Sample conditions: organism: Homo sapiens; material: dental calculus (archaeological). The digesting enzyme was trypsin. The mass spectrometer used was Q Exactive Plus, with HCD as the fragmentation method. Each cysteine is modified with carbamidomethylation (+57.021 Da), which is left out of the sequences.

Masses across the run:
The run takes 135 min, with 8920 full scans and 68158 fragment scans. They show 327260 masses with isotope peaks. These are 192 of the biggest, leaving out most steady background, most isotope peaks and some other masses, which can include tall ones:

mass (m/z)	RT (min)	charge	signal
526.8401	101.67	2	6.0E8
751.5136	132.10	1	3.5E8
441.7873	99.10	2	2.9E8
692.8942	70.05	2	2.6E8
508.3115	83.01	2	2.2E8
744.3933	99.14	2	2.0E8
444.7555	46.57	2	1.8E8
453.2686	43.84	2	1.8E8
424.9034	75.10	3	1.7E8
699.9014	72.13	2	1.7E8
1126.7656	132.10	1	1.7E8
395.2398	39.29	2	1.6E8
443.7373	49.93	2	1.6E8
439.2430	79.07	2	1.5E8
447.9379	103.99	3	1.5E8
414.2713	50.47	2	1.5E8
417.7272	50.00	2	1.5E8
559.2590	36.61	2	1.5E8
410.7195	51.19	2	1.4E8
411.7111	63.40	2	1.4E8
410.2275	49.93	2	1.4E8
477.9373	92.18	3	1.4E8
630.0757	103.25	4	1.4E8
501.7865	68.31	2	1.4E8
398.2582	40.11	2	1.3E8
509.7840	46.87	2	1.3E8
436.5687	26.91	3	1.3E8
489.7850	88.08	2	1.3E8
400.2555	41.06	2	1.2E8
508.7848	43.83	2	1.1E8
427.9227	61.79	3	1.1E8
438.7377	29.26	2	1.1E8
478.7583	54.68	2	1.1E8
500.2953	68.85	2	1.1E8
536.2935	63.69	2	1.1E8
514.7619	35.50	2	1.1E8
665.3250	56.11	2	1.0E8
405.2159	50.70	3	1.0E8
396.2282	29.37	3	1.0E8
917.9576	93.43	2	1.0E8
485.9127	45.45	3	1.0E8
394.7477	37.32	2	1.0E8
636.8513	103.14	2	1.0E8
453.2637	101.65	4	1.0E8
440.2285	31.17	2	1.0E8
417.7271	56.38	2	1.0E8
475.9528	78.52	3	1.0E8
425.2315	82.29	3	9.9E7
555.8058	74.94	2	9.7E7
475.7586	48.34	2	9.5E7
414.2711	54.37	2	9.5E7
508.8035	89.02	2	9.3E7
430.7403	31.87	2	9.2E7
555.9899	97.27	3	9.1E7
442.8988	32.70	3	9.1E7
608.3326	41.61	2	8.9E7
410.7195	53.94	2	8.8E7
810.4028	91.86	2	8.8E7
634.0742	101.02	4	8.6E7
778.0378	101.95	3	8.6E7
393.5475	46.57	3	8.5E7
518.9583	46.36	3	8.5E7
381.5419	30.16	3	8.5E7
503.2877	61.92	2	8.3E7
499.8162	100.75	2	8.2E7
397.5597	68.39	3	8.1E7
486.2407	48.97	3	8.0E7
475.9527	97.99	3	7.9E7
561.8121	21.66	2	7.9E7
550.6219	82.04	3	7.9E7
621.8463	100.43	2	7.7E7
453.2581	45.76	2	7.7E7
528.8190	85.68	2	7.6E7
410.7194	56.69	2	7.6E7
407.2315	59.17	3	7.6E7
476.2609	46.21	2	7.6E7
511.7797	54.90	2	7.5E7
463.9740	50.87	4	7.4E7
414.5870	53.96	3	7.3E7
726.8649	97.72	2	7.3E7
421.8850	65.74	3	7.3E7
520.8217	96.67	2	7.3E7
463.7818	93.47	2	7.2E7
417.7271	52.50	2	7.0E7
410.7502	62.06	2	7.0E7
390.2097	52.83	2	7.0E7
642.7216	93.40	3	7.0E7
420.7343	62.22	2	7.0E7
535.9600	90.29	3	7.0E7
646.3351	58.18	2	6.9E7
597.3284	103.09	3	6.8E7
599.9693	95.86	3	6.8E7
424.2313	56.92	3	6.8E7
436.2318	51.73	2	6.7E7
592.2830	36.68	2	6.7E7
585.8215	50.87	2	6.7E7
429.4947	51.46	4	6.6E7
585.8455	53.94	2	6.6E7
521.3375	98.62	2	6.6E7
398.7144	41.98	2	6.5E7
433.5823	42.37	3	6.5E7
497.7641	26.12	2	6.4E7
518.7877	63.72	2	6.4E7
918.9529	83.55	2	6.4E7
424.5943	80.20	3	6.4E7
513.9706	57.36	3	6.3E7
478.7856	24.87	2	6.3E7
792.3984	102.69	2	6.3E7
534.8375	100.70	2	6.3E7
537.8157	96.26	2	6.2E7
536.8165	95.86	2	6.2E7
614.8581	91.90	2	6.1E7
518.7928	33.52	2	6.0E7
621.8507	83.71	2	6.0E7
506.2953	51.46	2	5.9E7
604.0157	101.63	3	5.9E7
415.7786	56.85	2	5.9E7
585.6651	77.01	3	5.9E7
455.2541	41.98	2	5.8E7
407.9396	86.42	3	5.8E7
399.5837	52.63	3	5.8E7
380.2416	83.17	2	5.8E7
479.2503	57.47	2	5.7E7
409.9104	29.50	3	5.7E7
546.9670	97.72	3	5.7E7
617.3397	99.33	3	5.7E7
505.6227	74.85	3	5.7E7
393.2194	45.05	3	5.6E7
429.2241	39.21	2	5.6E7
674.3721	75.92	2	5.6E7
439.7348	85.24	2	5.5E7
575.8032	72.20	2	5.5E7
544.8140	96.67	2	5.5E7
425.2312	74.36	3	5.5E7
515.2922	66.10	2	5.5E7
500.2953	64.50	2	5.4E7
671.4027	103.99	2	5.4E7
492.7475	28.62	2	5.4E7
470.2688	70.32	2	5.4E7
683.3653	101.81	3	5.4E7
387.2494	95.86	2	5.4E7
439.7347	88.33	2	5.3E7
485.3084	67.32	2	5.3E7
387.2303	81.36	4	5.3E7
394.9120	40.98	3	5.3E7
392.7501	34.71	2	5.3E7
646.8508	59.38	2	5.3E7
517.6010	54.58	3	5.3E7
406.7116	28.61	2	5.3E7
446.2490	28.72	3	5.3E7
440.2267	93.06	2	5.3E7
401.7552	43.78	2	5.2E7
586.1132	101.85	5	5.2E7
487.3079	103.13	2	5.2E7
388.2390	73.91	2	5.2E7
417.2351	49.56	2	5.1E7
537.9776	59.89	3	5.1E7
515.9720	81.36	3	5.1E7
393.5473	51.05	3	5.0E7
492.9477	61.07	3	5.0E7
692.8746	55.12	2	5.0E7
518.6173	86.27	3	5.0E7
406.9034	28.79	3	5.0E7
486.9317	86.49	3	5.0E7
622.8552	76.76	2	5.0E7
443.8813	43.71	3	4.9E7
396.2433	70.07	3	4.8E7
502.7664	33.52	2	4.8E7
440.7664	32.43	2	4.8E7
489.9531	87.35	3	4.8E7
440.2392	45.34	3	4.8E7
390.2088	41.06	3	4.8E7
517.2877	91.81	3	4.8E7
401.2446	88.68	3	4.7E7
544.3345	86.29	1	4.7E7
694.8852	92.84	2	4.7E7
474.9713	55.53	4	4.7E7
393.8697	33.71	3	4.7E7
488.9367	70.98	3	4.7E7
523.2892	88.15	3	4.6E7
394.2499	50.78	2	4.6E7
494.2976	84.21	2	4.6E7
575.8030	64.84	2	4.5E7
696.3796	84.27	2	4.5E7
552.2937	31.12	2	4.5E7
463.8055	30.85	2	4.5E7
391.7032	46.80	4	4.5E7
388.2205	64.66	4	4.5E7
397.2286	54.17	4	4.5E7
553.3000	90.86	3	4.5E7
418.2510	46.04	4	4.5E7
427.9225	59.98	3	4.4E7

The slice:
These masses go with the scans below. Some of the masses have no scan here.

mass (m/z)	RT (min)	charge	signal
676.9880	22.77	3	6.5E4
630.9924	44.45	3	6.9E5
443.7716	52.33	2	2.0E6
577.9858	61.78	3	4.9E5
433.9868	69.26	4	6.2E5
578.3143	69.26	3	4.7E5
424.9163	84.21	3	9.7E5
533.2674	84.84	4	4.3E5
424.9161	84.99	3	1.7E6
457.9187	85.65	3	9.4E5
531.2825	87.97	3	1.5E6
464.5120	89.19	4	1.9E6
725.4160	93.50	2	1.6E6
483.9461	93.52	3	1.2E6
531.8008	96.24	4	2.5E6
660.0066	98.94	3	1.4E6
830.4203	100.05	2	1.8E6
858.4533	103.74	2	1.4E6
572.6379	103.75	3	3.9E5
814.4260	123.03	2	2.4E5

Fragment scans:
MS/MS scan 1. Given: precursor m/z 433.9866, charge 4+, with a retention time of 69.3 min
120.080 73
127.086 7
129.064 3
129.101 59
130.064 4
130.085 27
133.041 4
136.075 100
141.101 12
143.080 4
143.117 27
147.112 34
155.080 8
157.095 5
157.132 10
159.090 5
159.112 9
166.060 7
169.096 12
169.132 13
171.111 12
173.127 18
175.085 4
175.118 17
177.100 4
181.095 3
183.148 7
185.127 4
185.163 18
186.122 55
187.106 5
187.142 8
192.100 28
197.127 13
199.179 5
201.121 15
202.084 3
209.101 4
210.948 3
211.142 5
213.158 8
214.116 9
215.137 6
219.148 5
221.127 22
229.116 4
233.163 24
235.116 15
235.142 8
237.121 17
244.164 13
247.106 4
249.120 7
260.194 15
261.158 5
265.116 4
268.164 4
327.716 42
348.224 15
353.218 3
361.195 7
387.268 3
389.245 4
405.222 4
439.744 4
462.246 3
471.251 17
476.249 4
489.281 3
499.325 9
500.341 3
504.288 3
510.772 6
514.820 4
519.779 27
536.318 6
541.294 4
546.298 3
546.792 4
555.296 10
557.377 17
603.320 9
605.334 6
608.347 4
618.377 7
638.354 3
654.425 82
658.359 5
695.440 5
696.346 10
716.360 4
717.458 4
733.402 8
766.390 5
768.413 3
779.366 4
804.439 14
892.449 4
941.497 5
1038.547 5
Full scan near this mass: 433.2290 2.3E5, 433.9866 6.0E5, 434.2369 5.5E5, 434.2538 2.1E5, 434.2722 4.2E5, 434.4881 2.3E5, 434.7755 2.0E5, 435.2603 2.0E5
Assigned peaks:
y(1): 147.112
y(2): 260.194
y(5): 618.377
y(6): 733.402
y(7): 804.439
y(8): 941.497
y(8)++: 471.251
y(9): 1038.547
y(9)++: 519.779
y(10)++: 555.296
b(2): 265.116
y(1)-H2O: 129.101
y(1)-NH3: 130.085
y(8)-H2O++: 462.246
y(9)-H2O++: 510.772
b(2)-H2O: 247.106
a(2): 237.121
internal VAP: 268.164
internal VAPH: 405.222
imm. F: 120.080
imm. Y: 136.075
First choice: YTFIVAPHAN[Deamidated]KTEIK
Assignment confidence: 99%

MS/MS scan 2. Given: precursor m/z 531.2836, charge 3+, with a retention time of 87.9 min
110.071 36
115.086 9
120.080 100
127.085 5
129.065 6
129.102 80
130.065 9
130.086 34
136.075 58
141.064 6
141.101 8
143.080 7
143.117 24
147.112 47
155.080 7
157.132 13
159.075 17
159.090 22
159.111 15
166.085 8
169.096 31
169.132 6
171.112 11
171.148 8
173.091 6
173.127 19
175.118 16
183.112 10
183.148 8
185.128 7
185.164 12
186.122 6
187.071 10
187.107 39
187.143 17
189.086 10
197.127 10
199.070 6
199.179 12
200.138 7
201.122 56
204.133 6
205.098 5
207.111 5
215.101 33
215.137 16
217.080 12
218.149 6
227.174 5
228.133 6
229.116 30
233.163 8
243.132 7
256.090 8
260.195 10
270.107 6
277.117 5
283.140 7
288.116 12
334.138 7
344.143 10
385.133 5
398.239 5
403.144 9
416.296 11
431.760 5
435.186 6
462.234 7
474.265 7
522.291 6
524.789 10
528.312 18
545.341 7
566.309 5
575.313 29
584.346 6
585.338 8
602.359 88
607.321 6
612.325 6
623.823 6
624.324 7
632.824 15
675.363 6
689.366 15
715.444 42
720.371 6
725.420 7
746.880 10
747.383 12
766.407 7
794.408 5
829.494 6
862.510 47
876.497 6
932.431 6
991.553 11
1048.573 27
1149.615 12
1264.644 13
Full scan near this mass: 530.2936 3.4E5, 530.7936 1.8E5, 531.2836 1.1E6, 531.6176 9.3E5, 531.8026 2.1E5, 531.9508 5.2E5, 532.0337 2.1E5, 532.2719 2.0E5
Assigned peaks:
y(1): 147.112
y(2): 260.195
y(3): 416.296
y(4): 545.341
y(5): 602.359
y(6): 715.444
y(7): 862.510
y(7)++: 431.760
y(8): 991.553
y(9): 1048.573
y(9)++: 524.789
y(10): 1149.615
y(10)++: 575.313
y(11): 1264.644
y(11)++: 632.824
y(12)++: 689.366
y(13)++: 746.880
b(2): 215.101
y(1)-H2O: 129.102
y(1)-NH3: 130.086
y(3)-NH3++: 200.138
y(4)-NH3: 528.312
y(5)-H2O: 584.346
y(10)-H2O++: 566.309
y(11)-H2O++: 623.823
a(2): 187.107
internal TG-H2O: 141.064
internal IG-CO: 143.117
internal TG: 159.075
internal IG: 171.112
internal GE: 187.071
internal DT-CO: 189.086
internal DT-H2O: 199.070
internal DL-CO: 201.122
internal DT: 217.080
internal DL: 229.116
internal TGE-H2O: 270.107
internal EF: 277.117
internal TGE: 288.116
internal GEF: 334.138
internal DLD: 344.143
internal DTGE: 403.144
internal TGEF: 435.186
imm. F: 120.080
y(11)-H2O++ isotope: 624.324
y(13)++ isotope: 747.383
First choice: VDLDTGEFIGERIK
Assignment confidence: 99%

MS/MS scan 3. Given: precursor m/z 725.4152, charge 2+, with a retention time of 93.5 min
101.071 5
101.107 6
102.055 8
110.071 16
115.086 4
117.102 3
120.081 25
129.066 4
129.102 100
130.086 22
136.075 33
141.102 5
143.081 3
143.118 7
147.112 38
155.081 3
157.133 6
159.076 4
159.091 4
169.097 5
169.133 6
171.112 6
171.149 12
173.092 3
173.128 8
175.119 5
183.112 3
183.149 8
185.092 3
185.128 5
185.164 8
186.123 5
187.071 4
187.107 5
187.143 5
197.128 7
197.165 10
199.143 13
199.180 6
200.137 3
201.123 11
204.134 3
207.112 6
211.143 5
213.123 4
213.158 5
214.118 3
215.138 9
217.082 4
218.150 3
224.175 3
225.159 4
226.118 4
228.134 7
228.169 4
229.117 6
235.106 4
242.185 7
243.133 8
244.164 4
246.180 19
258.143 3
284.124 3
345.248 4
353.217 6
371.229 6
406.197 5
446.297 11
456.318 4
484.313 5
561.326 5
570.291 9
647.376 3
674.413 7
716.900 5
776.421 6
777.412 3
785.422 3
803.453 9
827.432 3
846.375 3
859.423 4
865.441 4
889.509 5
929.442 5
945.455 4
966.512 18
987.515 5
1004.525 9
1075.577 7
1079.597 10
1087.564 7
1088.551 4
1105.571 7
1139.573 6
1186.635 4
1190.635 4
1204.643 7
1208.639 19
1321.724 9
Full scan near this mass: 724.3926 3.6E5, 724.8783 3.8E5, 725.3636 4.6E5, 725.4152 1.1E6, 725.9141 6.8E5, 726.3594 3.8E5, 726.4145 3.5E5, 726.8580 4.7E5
Assigned peaks:
y(1): 147.112
y(2): 246.180
y(3): 345.248
y(4): 446.297
y(5): 561.326
y(6): 674.413
y(7): 803.453
y(8): 966.512
y(9): 1079.597
y(10): 1208.639
y(11): 1321.724
b(2): 242.185
b(3): 371.229
b(4): 484.313
b(5): 647.376
b(6): 776.421
b(7): 889.509
b(8): 1004.525
b(9): 1105.571
b(10): 1204.643
y(1)-H2O: 129.102
y(1)-NH3: 130.086
y(2)-H2O: 228.169
y(10)-H2O: 1190.635
b(2)-H2O: 224.175
b(2)-NH3: 225.159
b(3)-H2O: 353.217
b(8)-NH3: 987.515
b(9)-H2O: 1087.564
b(9)-NH3: 1088.551
b(10)-H2O: 1186.635
a(1): 101.107
a(4): 456.318
precursor-NH3++: 716.900
internal ELY: 406.197
imm. E: 102.055
imm. Y: 136.075
First choice: KLELYQ[Deamidated]LDTVVK
Assignment confidence: 99%

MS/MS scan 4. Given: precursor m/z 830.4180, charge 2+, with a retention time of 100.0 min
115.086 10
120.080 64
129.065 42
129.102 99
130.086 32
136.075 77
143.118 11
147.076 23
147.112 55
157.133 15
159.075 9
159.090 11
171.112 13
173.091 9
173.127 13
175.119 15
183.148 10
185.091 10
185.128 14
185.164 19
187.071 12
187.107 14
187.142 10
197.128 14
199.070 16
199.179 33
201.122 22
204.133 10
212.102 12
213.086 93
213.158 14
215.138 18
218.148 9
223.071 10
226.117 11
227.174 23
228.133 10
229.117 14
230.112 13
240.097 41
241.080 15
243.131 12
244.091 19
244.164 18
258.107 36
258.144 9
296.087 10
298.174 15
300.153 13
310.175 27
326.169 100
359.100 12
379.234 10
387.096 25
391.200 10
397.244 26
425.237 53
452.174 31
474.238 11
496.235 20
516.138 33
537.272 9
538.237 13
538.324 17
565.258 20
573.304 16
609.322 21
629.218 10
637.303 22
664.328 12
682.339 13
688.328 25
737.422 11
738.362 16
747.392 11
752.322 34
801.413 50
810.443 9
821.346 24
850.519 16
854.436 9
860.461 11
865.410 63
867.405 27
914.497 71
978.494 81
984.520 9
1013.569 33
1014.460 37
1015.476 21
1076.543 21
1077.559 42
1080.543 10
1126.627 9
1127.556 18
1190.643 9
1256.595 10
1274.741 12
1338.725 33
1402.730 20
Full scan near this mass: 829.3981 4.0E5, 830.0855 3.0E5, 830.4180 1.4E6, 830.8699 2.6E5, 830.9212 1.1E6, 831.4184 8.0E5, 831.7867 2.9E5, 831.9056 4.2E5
Assigned peaks:
y(1): 147.112
y(2): 244.164
y(3): 391.200
y(4): 538.237
y(5): 637.303
y(6): 752.322
y(7): 865.410
y(8): 978.494
y(9): 1077.559
y(10): 1190.643
y(12): 1402.730
b(2): 258.107
b(6): 682.339
y(1)-H2O: 129.102
y(1)-NH3: 130.086
y(4)-CH4SO: 474.238
y(5)-CH4SO: 573.304
y(6)-CH4SO: 688.328
y(7)-CH4SO: 801.413
y(8)-CH4SO: 914.497
y(9)-CH4SO: 1013.569
y(12)-CH4SO: 1338.725
b(2)-H2O: 240.097
b(2)-NH3: 241.080
b(4)-H2O: 452.174
b(5)-H2O: 565.258
b(6)-H2O: 664.328
a(2): 230.112
internal PDL: 326.169
internal PDLV: 425.237
internal PDLVI: 538.324
First choice: EQPDLVILDVM[Oxidation]M[Oxidation]PK
Assignment confidence: 99%

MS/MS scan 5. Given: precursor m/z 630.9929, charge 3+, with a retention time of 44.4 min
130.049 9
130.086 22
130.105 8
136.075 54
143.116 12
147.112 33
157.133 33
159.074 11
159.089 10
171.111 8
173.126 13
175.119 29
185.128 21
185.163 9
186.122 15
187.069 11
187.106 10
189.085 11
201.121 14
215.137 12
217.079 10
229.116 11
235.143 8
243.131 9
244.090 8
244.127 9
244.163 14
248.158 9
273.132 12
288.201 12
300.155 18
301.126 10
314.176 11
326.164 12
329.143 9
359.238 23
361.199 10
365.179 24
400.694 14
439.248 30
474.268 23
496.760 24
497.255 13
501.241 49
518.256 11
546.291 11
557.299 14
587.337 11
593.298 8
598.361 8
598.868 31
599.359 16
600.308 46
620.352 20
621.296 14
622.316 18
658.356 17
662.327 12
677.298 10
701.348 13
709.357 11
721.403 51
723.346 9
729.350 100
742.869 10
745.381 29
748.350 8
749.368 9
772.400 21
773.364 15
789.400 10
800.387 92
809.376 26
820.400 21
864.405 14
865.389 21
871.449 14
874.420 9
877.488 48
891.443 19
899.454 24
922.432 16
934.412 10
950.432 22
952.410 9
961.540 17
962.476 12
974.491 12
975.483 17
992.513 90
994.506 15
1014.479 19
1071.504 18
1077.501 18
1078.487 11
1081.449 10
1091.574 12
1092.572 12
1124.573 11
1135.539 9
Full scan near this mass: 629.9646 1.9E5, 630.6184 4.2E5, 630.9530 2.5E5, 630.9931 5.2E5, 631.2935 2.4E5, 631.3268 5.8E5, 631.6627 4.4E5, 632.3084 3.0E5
Assigned peaks:
y(1): 147.112
y(2): 244.163
y(5): 620.352
y(6): 721.403
y(6)++: 361.199
y(8): 877.488
y(8)++: 439.248
y(9): 992.513
y(9)++: 496.760
y(10): 1091.574
y(10)++: 546.291
b(5): 501.241
b(6): 600.308
b(7): 729.350
b(7)++: 365.179
b(8): 800.387
b(8)++: 400.694
b(9): 899.454
b(10): 1014.479
b(11): 1071.504
b(15)++: 742.869
y(1)-NH3: 130.086
y(9)-H2O: 974.491
y(9)-NH3: 975.483
b(17)-NH3++: 864.405
internal AV-CO: 143.116
internal AS: 159.074
internal AV: 171.111
internal VT-CO: 173.126
internal GE: 187.069
internal VT: 201.121
internal EV: 229.116
internal VEA: 300.155
imm. Y: 136.075
y(10) isotope: 1092.572
First choice: RASGEVEAVDGVTGRYPK
Assignment confidence: 99%
Apparently also in the isolation window: WRYTNSGSESTM[Oxidation]DAIR, 3+, precursor 630.62. Ions: y(1) 175.119, y(2) 288.201, y(3) 359.238, y(4) 474.268, y(5) 621.296, y(7) 809.376, b(7) 865.389

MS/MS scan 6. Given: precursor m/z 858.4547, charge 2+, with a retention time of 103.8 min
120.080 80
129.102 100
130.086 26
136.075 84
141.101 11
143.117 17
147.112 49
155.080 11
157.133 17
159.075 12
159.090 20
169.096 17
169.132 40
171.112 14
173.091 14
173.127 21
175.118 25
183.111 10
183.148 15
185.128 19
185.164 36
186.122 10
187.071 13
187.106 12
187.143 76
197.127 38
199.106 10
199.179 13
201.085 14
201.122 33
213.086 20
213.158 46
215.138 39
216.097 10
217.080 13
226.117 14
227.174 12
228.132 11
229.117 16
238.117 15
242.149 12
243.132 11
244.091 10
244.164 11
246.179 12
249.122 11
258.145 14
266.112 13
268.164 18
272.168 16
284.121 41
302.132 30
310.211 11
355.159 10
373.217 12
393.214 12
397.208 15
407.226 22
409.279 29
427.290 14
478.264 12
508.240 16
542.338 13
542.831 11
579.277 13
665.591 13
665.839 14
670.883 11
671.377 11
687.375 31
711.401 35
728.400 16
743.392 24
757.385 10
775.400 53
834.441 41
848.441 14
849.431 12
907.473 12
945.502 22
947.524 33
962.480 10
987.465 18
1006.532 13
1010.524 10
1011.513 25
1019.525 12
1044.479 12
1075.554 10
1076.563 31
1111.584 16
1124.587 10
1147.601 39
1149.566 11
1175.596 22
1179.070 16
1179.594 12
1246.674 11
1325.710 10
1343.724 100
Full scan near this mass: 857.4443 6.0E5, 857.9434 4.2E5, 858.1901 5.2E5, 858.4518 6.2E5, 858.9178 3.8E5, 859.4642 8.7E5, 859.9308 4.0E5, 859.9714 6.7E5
Assigned peaks:
y(1): 175.118
y(2): 272.168
y(3): 373.217
y(7): 687.375
y(8): 834.441
y(9): 947.524
y(10): 1076.563
y(11): 1147.601
y(12): 1246.674
y(13): 1343.724
y(15)++: 743.392
b(3): 302.132
y(13)-H2O: 1325.710
b(2)-H2O: 213.086
b(3)-H2O: 284.121
b(4)-H2O: 355.159
b(10)-H2O: 1011.513
precursor-H2O++: 849.431
internal GTG: 216.097
internal TGV: 258.145
internal APV: 268.164
internal PVAE: 397.208
imm. F: 120.080
First choice: ETAAPVAELFGTGVTPR
Assignment confidence: 99%

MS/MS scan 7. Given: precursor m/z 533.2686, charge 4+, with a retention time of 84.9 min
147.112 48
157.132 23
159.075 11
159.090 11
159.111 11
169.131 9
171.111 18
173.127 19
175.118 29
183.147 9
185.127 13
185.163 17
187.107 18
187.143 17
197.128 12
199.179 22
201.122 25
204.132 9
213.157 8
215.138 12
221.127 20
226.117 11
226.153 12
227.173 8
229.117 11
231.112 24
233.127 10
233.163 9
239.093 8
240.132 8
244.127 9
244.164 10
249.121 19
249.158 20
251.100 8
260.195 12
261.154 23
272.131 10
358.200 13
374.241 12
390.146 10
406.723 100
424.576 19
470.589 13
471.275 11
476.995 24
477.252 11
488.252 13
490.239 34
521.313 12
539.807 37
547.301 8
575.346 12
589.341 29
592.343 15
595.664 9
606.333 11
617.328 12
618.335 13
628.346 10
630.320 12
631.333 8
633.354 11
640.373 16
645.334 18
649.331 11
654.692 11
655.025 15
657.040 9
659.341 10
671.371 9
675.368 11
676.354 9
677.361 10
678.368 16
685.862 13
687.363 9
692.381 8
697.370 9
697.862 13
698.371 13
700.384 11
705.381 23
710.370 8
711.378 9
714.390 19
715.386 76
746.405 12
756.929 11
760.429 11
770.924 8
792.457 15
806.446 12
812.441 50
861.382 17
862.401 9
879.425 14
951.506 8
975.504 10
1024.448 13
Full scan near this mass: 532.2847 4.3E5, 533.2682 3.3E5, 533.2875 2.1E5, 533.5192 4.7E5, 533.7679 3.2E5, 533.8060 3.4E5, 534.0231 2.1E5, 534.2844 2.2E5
Assigned peaks:
y(1): 175.118
y(4): 490.239
y(5): 618.335
y(6): 715.386
y(6)++: 358.200
y(7): 812.441
y(7)++: 406.723
y(8): 975.504
y(8)++: 488.252
y(6)-H2O: 697.370
y(6)-NH3: 698.371
y(10)-H2O++: 617.328
b(3)-H2O: 390.146
b(7)-H2O: 861.382
b(8)-H2O: 1024.448
a(2): 249.121
First choice: EFMVRN[Deamidated]TYIYPPKPSMR
Assignment confidence: 90%

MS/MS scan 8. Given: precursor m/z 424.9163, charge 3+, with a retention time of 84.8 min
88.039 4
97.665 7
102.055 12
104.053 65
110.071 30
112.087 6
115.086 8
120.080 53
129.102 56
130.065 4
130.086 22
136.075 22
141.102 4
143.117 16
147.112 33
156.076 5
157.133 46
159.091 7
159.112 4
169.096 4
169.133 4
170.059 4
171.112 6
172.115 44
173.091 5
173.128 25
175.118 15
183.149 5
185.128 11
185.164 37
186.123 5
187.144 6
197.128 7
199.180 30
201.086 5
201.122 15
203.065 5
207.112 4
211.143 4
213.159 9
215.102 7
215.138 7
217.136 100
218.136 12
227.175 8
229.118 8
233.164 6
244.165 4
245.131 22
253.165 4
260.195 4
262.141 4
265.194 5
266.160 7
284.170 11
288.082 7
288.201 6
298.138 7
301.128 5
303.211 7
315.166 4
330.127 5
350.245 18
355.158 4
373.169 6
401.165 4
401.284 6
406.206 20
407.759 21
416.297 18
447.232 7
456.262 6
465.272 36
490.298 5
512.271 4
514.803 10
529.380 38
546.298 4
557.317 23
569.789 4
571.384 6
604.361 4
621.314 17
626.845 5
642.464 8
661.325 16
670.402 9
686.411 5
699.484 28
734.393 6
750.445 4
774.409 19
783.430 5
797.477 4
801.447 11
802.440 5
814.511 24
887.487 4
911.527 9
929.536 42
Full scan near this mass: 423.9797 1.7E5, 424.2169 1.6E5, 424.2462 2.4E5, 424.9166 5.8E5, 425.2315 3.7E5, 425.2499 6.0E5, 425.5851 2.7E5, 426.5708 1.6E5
Assigned peaks:
y(1): 147.112
y(2): 303.211
y(3): 416.297
y(4): 529.380
y(4)++: 265.194
y(5): 642.464
y(6): 699.484
y(6)++: 350.245
y(7): 814.511
y(7)++: 407.759
y(8): 929.536
y(8)++: 465.272
y(9)++: 514.803
b(2): 245.131
y(1)-H2O: 129.102
y(1)-NH3: 130.086
y(7)-NH3: 797.477
y(8)-H2O: 911.527
y(8)-H2O++: 456.262
a(2): 217.136
internal DDG: 288.082
internal VDD: 330.127
internal DDGI: 401.165
imm. D: 88.039
imm. M: 104.053
imm. R-NH3: 112.087
First choice: MLVDDGILLRK
Assignment confidence: 99%

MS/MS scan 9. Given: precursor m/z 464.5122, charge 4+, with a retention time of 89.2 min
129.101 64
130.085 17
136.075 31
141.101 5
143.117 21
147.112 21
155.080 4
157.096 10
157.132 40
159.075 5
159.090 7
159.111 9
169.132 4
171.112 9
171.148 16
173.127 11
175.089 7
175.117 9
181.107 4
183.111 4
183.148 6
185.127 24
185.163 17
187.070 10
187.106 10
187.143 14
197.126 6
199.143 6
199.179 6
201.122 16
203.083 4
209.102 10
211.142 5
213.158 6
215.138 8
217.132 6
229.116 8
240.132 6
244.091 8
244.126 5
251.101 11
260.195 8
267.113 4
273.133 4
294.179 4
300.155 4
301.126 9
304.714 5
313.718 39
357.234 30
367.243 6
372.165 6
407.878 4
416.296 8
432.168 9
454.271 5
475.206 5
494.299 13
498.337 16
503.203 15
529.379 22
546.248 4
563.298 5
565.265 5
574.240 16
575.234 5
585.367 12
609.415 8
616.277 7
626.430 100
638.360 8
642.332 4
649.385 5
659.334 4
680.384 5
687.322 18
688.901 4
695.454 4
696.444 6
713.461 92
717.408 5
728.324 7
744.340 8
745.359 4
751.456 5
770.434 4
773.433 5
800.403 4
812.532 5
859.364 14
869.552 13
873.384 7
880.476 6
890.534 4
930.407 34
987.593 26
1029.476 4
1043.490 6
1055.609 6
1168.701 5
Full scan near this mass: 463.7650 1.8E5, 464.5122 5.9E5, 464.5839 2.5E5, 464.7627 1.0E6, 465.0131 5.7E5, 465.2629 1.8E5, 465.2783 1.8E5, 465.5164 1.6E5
Assigned peaks:
y(1): 147.112
y(2): 260.195
y(3): 416.296
y(4): 529.379
y(5): 626.430
y(5)++: 313.718
y(6): 713.461
y(6)++: 357.234
y(7): 812.532
y(8): 869.552
y(10): 1055.609
y(11): 1168.701
y(13)++: 688.901
y(14)++: 770.434
b(2): 185.127
b(6): 687.322
b(7): 800.403
b(10): 1043.490
y(1)-H2O: 129.101
y(1)-NH3: 130.085
y(6)-H2O: 695.454
y(13)-NH3++: 680.384
a(2): 157.132
internal LG-CO: 143.117
internal GV: 157.096
internal GE-CO: 159.075
internal VS-CO: 159.111
internal LG: 171.112
internal AM-CO: 175.089
internal HA-CO: 181.107
internal PL-CO: 183.148
internal GE: 187.070
internal VS: 187.106
internal AM: 203.083
internal HA: 209.102
internal PL: 211.142
internal GEG: 244.091
internal GVS: 244.126
internal YH-CO: 273.133
internal LGE: 300.155
internal YH: 301.126
internal PLR: 367.243
internal YHA: 372.165
internal MYH: 432.168
internal SPLR: 454.271
internal AMYH: 503.203
imm. Y: 136.075
First choice: IAMYHALGEGVSPLRLK
Assignment confidence: 95%

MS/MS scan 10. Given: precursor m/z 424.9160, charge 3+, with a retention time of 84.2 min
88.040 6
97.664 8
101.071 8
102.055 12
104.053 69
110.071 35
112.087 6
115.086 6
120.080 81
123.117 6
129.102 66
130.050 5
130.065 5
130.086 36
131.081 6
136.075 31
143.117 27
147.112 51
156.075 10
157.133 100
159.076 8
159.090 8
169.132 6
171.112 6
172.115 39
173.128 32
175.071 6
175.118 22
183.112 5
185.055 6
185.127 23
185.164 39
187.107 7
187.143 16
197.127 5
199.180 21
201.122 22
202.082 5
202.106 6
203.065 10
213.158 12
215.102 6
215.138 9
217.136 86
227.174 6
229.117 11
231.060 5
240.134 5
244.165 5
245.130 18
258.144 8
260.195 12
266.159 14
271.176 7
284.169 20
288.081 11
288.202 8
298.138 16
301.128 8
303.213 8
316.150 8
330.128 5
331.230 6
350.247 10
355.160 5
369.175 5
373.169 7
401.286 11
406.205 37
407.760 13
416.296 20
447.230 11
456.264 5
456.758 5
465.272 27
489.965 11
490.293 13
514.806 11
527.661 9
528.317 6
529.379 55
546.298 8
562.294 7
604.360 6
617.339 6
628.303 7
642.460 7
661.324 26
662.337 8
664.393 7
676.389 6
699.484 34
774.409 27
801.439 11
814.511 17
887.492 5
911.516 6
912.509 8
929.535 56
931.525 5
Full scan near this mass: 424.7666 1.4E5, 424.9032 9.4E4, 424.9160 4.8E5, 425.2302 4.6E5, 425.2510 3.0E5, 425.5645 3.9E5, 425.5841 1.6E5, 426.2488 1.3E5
The same precursor as scan 8. Recurring here: scan 8's y(5), y(6), y(6)++, y(7), y(7)++, y(8), y(8)++ and y(9)++.
Assigned peaks:
y(1): 147.112
y(2): 303.213
y(3): 416.296
y(4): 529.379
y(5): 642.460
y(6): 699.484
y(6)++: 350.247
y(7): 814.511
y(7)++: 407.760
y(8): 929.535
y(8)++: 465.272
y(9)++: 514.806
b(2): 245.130
y(1)-H2O: 129.102
y(1)-NH3: 130.086
y(8)-NH3: 912.509
y(8)-H2O++: 456.264
y(8)-NH3++: 456.758
a(2): 217.136
internal DDG: 288.081
internal VDD: 330.128
imm. D: 88.040
imm. M: 104.053
imm. R-NH3: 112.087
First choice: MLVDDGILLRK
Assignment confidence: 99%

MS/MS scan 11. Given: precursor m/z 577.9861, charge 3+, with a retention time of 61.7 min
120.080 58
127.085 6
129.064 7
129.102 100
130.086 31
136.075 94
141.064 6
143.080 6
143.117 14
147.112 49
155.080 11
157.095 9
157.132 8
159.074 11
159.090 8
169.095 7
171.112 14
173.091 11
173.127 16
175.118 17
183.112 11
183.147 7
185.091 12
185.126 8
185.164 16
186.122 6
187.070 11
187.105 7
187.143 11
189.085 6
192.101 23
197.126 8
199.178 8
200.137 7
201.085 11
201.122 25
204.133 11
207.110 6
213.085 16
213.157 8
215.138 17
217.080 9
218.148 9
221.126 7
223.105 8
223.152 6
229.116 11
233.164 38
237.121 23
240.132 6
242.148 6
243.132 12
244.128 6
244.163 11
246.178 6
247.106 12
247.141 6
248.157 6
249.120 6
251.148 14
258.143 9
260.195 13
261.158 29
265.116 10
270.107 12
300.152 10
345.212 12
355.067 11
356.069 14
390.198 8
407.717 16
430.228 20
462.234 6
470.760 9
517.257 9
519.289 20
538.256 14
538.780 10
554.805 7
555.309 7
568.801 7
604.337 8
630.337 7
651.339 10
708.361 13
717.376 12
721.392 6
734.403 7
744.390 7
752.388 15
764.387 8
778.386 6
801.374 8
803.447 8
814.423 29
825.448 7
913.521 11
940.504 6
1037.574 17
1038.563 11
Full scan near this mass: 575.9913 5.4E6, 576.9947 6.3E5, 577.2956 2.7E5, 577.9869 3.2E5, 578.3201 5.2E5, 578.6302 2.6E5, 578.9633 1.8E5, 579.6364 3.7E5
Against scan 1, the neutral mass is about 0.98 Da lighter. Shared peaks include scan 1's b(2), y(1) and y(2). Moved by the same mass, divided by the ion's charge: scan 1's y(7) to 803.447, y(8) to 940.504, y(8)++ to 470.760, y(9) to 1037.574, y(9)++ to 519.289.
Assigned peaks:
y(1): 147.112
y(2): 260.195
y(7): 803.447
y(8): 940.504
y(8)++: 470.760
y(9): 1037.574
y(9)++: 519.289
y(10)++: 554.805
y(11)++: 604.337
y(13)++: 734.403
b(2): 265.116
y(1)-H2O: 129.102
y(1)-NH3: 130.086
b(2)-H2O: 247.106
a(2): 237.121
imm. F: 120.080
imm. Y: 136.075
y(10)++ isotope: 555.309
First choice: YTFIVAPHANKTEIK
Assignment confidence: 95%

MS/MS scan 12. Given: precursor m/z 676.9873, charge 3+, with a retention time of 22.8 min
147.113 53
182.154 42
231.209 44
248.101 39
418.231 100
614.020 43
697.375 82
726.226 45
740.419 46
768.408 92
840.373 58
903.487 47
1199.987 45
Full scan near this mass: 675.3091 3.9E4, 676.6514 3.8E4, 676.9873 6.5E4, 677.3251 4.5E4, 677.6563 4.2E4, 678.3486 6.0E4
Assigned peaks:
y(1): 147.113
y(4): 418.231
y(8): 840.373
b(6): 697.375
b(7): 768.408
a(7): 740.419
First choice: LRNANQAYQESTSM[Oxidation]PSSK via the M+1 peak
Assignment confidence: 90%

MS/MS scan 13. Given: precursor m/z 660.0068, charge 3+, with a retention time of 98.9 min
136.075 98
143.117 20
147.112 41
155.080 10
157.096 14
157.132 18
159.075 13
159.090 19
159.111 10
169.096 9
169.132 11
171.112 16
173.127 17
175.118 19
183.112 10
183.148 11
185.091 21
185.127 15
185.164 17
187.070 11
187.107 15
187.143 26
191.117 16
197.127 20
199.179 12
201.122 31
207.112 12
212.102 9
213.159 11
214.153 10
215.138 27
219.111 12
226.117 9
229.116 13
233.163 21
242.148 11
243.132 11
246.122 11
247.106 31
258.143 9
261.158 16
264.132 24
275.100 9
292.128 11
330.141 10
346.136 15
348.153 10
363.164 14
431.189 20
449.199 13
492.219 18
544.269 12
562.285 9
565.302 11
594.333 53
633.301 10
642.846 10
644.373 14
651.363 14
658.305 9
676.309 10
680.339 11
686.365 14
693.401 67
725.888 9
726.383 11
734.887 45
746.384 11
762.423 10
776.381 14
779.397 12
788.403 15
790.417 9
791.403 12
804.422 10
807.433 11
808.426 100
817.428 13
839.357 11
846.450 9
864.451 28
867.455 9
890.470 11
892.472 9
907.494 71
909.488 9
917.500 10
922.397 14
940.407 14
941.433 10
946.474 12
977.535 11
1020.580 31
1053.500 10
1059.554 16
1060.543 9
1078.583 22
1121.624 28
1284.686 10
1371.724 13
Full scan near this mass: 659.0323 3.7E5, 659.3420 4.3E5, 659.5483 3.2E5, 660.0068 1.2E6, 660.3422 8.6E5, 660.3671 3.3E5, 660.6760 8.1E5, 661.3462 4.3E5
Assigned peaks:
y(1): 147.112
y(5): 594.333
y(6): 693.401
y(7): 808.426
y(8): 907.494
y(9): 1020.580
y(10): 1121.624
y(11): 1284.686
y(11)++: 642.846
y(12): 1371.724
y(12)++: 686.365
y(13)++: 734.887
b(2): 292.128
b(3): 363.164
y(7)-H2O: 790.417
y(7)-NH3: 791.403
y(8)-NH3: 890.470
y(13)-H2O++: 725.888
b(2)-NH3: 275.100
b(3)-NH3: 346.136
b(4)-H2O: 492.219
b(6)-H2O: 676.309
b(8)-H2O: 940.407
b(9)-H2O: 1053.500
a(2): 264.132
internal VG: 157.096
internal PS: 185.091
internal LV-CO: 185.164
internal TL-CO: 187.143
internal AF-CO: 191.117
internal TL-H2O: 197.127
internal LV: 213.159
internal TL: 215.138
internal AF: 219.111
internal PSY-H2O: 330.141
internal PSY: 348.153
internal PSYT: 449.199
internal PSYTL: 562.285
imm. Y: 136.075
y(13)-H2O++ isotope: 726.383
First choice: QYAFPSYTLVDVGARYK
Assignment confidence: 99%

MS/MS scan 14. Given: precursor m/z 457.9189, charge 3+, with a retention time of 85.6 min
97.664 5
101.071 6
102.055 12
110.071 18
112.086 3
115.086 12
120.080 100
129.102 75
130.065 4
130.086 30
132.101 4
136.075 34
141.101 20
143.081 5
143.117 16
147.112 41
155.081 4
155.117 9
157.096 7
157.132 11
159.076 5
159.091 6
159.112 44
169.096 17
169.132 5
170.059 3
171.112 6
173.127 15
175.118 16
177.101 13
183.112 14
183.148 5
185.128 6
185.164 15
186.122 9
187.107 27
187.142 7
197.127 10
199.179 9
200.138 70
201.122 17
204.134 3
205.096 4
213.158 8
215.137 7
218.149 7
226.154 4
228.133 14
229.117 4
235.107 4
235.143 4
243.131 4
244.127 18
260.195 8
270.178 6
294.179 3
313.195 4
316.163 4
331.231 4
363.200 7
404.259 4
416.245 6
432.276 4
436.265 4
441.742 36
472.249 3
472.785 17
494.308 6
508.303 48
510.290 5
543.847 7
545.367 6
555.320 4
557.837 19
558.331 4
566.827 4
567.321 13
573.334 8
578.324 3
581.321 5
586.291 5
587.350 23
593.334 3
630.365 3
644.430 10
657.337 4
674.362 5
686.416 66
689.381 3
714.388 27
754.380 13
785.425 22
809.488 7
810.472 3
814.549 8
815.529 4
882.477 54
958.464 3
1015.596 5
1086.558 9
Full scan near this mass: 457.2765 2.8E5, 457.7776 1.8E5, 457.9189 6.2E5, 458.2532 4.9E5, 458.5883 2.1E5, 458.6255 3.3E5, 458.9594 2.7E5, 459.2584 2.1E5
Assigned peaks:
y(1): 147.112
y(3): 404.259
y(4): 567.321
y(5): 714.388
y(6): 785.425
y(7): 882.477
y(7)++: 441.742
y(9): 1086.558
b(2): 187.107
y(1)-H2O: 129.102
y(1)-NH3: 130.086
b(2)-H2O: 169.096
b(5)-H2O: 472.249
a(2): 159.112
internal SVG: 244.127
internal FPA: 316.163
imm. R-NH3: 112.086
imm. F: 120.080
imm. Y: 136.075
First choice: VSVGFPAFYTRK
Assignment confidence: 99%

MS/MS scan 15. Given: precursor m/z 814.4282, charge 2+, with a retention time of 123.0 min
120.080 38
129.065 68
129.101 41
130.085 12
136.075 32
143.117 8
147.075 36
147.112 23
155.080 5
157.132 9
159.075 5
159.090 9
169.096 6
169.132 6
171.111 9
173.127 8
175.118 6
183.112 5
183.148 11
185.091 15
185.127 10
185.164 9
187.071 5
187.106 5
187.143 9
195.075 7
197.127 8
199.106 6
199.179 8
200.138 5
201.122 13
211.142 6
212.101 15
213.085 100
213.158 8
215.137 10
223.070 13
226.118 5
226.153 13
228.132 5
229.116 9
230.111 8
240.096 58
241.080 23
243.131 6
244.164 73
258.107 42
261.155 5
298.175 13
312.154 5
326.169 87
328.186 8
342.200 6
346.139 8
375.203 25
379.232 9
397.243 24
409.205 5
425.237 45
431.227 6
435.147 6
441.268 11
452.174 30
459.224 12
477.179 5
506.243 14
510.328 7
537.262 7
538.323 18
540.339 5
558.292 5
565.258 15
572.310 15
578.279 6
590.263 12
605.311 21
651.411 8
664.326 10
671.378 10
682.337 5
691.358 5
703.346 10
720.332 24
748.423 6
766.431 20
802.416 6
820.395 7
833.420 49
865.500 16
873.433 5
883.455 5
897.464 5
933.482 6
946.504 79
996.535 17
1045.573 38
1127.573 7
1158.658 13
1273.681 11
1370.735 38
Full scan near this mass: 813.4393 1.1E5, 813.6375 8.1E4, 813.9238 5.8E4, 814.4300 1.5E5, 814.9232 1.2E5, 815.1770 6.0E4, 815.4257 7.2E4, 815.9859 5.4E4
Relative to scan 4, the neutral mass is about 31.98 Da lighter. Shared peaks include scan 4's b(2), b(6), y(1) and y(2). Moved by the same mass: scan 4's y(5) to 605.311, y(6) to 720.332, y(7) to 833.420, y(8) to 946.504, y(9) to 1045.573.
Assigned peaks:
y(1): 147.112
y(2): 244.164
y(3): 375.203
y(4): 506.243
y(5): 605.311
y(6): 720.332
y(7): 833.420
y(8): 946.504
y(9): 1045.573
y(10): 1158.658
y(11): 1273.681
y(12): 1370.735
b(2): 258.107
b(6): 682.337
y(1)-H2O: 129.101
y(1)-NH3: 130.085
y(2)-H2O: 226.153
b(2)-H2O: 240.096
b(2)-NH3: 241.080
b(4)-H2O: 452.174
b(5)-H2O: 565.258
b(6)-H2O: 664.326
a(2): 230.111
internal PDL: 326.169
internal DLV: 328.186
internal ILD: 342.200
internal DVM: 346.139
internal PDLV: 425.237
internal DLVI: 441.268
internal LDVM: 459.224
internal DVMM: 477.179
internal PDLVI: 538.323
First choice: EQPDLVILDVMMPK
Assignment confidence: 99%

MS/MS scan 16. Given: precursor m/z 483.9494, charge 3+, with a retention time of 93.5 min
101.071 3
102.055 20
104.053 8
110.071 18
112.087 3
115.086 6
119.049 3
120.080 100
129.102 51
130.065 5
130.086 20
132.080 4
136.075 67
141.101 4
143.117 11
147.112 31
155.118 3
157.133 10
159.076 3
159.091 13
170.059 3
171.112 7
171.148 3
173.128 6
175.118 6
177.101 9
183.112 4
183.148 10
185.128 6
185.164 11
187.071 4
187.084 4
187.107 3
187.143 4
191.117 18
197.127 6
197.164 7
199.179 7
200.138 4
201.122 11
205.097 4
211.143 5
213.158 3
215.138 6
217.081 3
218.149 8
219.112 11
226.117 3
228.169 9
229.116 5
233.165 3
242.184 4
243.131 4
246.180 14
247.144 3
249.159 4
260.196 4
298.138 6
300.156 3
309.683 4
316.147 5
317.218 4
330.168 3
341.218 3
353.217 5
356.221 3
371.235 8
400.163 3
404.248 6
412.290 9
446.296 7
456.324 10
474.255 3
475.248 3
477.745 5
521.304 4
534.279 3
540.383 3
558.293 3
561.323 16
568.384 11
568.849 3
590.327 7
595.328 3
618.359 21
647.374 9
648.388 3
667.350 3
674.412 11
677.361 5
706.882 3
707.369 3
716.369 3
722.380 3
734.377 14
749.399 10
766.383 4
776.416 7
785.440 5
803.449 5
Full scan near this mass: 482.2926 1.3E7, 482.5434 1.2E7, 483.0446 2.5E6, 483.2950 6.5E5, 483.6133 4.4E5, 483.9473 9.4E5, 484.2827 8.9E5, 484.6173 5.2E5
The same neutral mass as scan 3, in a different charge state and at about the same time. Shared peaks include that scan's b(5), b(6), y(1), y(2), y(4), y(5), y(6) and y(7).
Assigned peaks:
y(1): 147.112
y(2): 246.180
y(3)++: 173.128
y(4): 446.296
y(5): 561.323
y(6): 674.412
y(7): 803.449
b(2): 242.184
b(5): 647.374
b(6): 776.416
y(1)-H2O: 129.102
y(1)-NH3: 130.086
y(2)-H2O: 228.169
y(4)-NH3++: 215.138
y(7)-H2O: 785.440
y(8)-NH3++: 475.248
b(3)-H2O: 353.217
internal DTV-H2O: 298.138
internal DTV: 316.147
imm. E: 102.055
imm. Y: 136.075
First choice: KLELYQ[Deamidated]LDTVVK
Assignment confidence: 55%
Close rivals: KLELYQLDTVVK via the M+1 peak 35%
Deamidation and a 13C precursor both add about 1 Da.

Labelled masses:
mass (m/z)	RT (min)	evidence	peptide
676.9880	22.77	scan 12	LRNANQAYQESTSM[Oxidation]PSSK via the M+1 peak
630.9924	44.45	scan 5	RASGEVEAVDGVTGRYPK
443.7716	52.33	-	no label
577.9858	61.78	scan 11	YTFIVAPHANKTEIK
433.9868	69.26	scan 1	YTFIVAPHAN[Deamidated]KTEIK
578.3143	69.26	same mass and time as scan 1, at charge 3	YTFIVAPHAN[Deamidated]KTEIK
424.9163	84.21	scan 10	MLVDDGILLRK
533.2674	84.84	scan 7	EFMVRN[Deamidated]TYIYPPKPSMR
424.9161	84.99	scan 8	MLVDDGILLRK
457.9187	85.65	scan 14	VSVGFPAFYTRK
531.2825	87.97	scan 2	VDLDTGEFIGERIK
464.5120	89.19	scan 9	IAMYHALGEGVSPLRLK
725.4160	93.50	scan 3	KLELYQ[Deamidated]LDTVVK
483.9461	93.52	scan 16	KLELYQ[Deamidated]LDTVVK (uncertain)
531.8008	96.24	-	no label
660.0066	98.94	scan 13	QYAFPSYTLVDVGARYK
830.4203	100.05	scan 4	EQPDLVILDVM[Oxidation]M[Oxidation]PK
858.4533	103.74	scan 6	ETAAPVAELFGTGVTPR
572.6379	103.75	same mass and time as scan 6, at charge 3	ETAAPVAELFGTGVTPR
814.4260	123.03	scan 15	EQPDLVILDVMMPK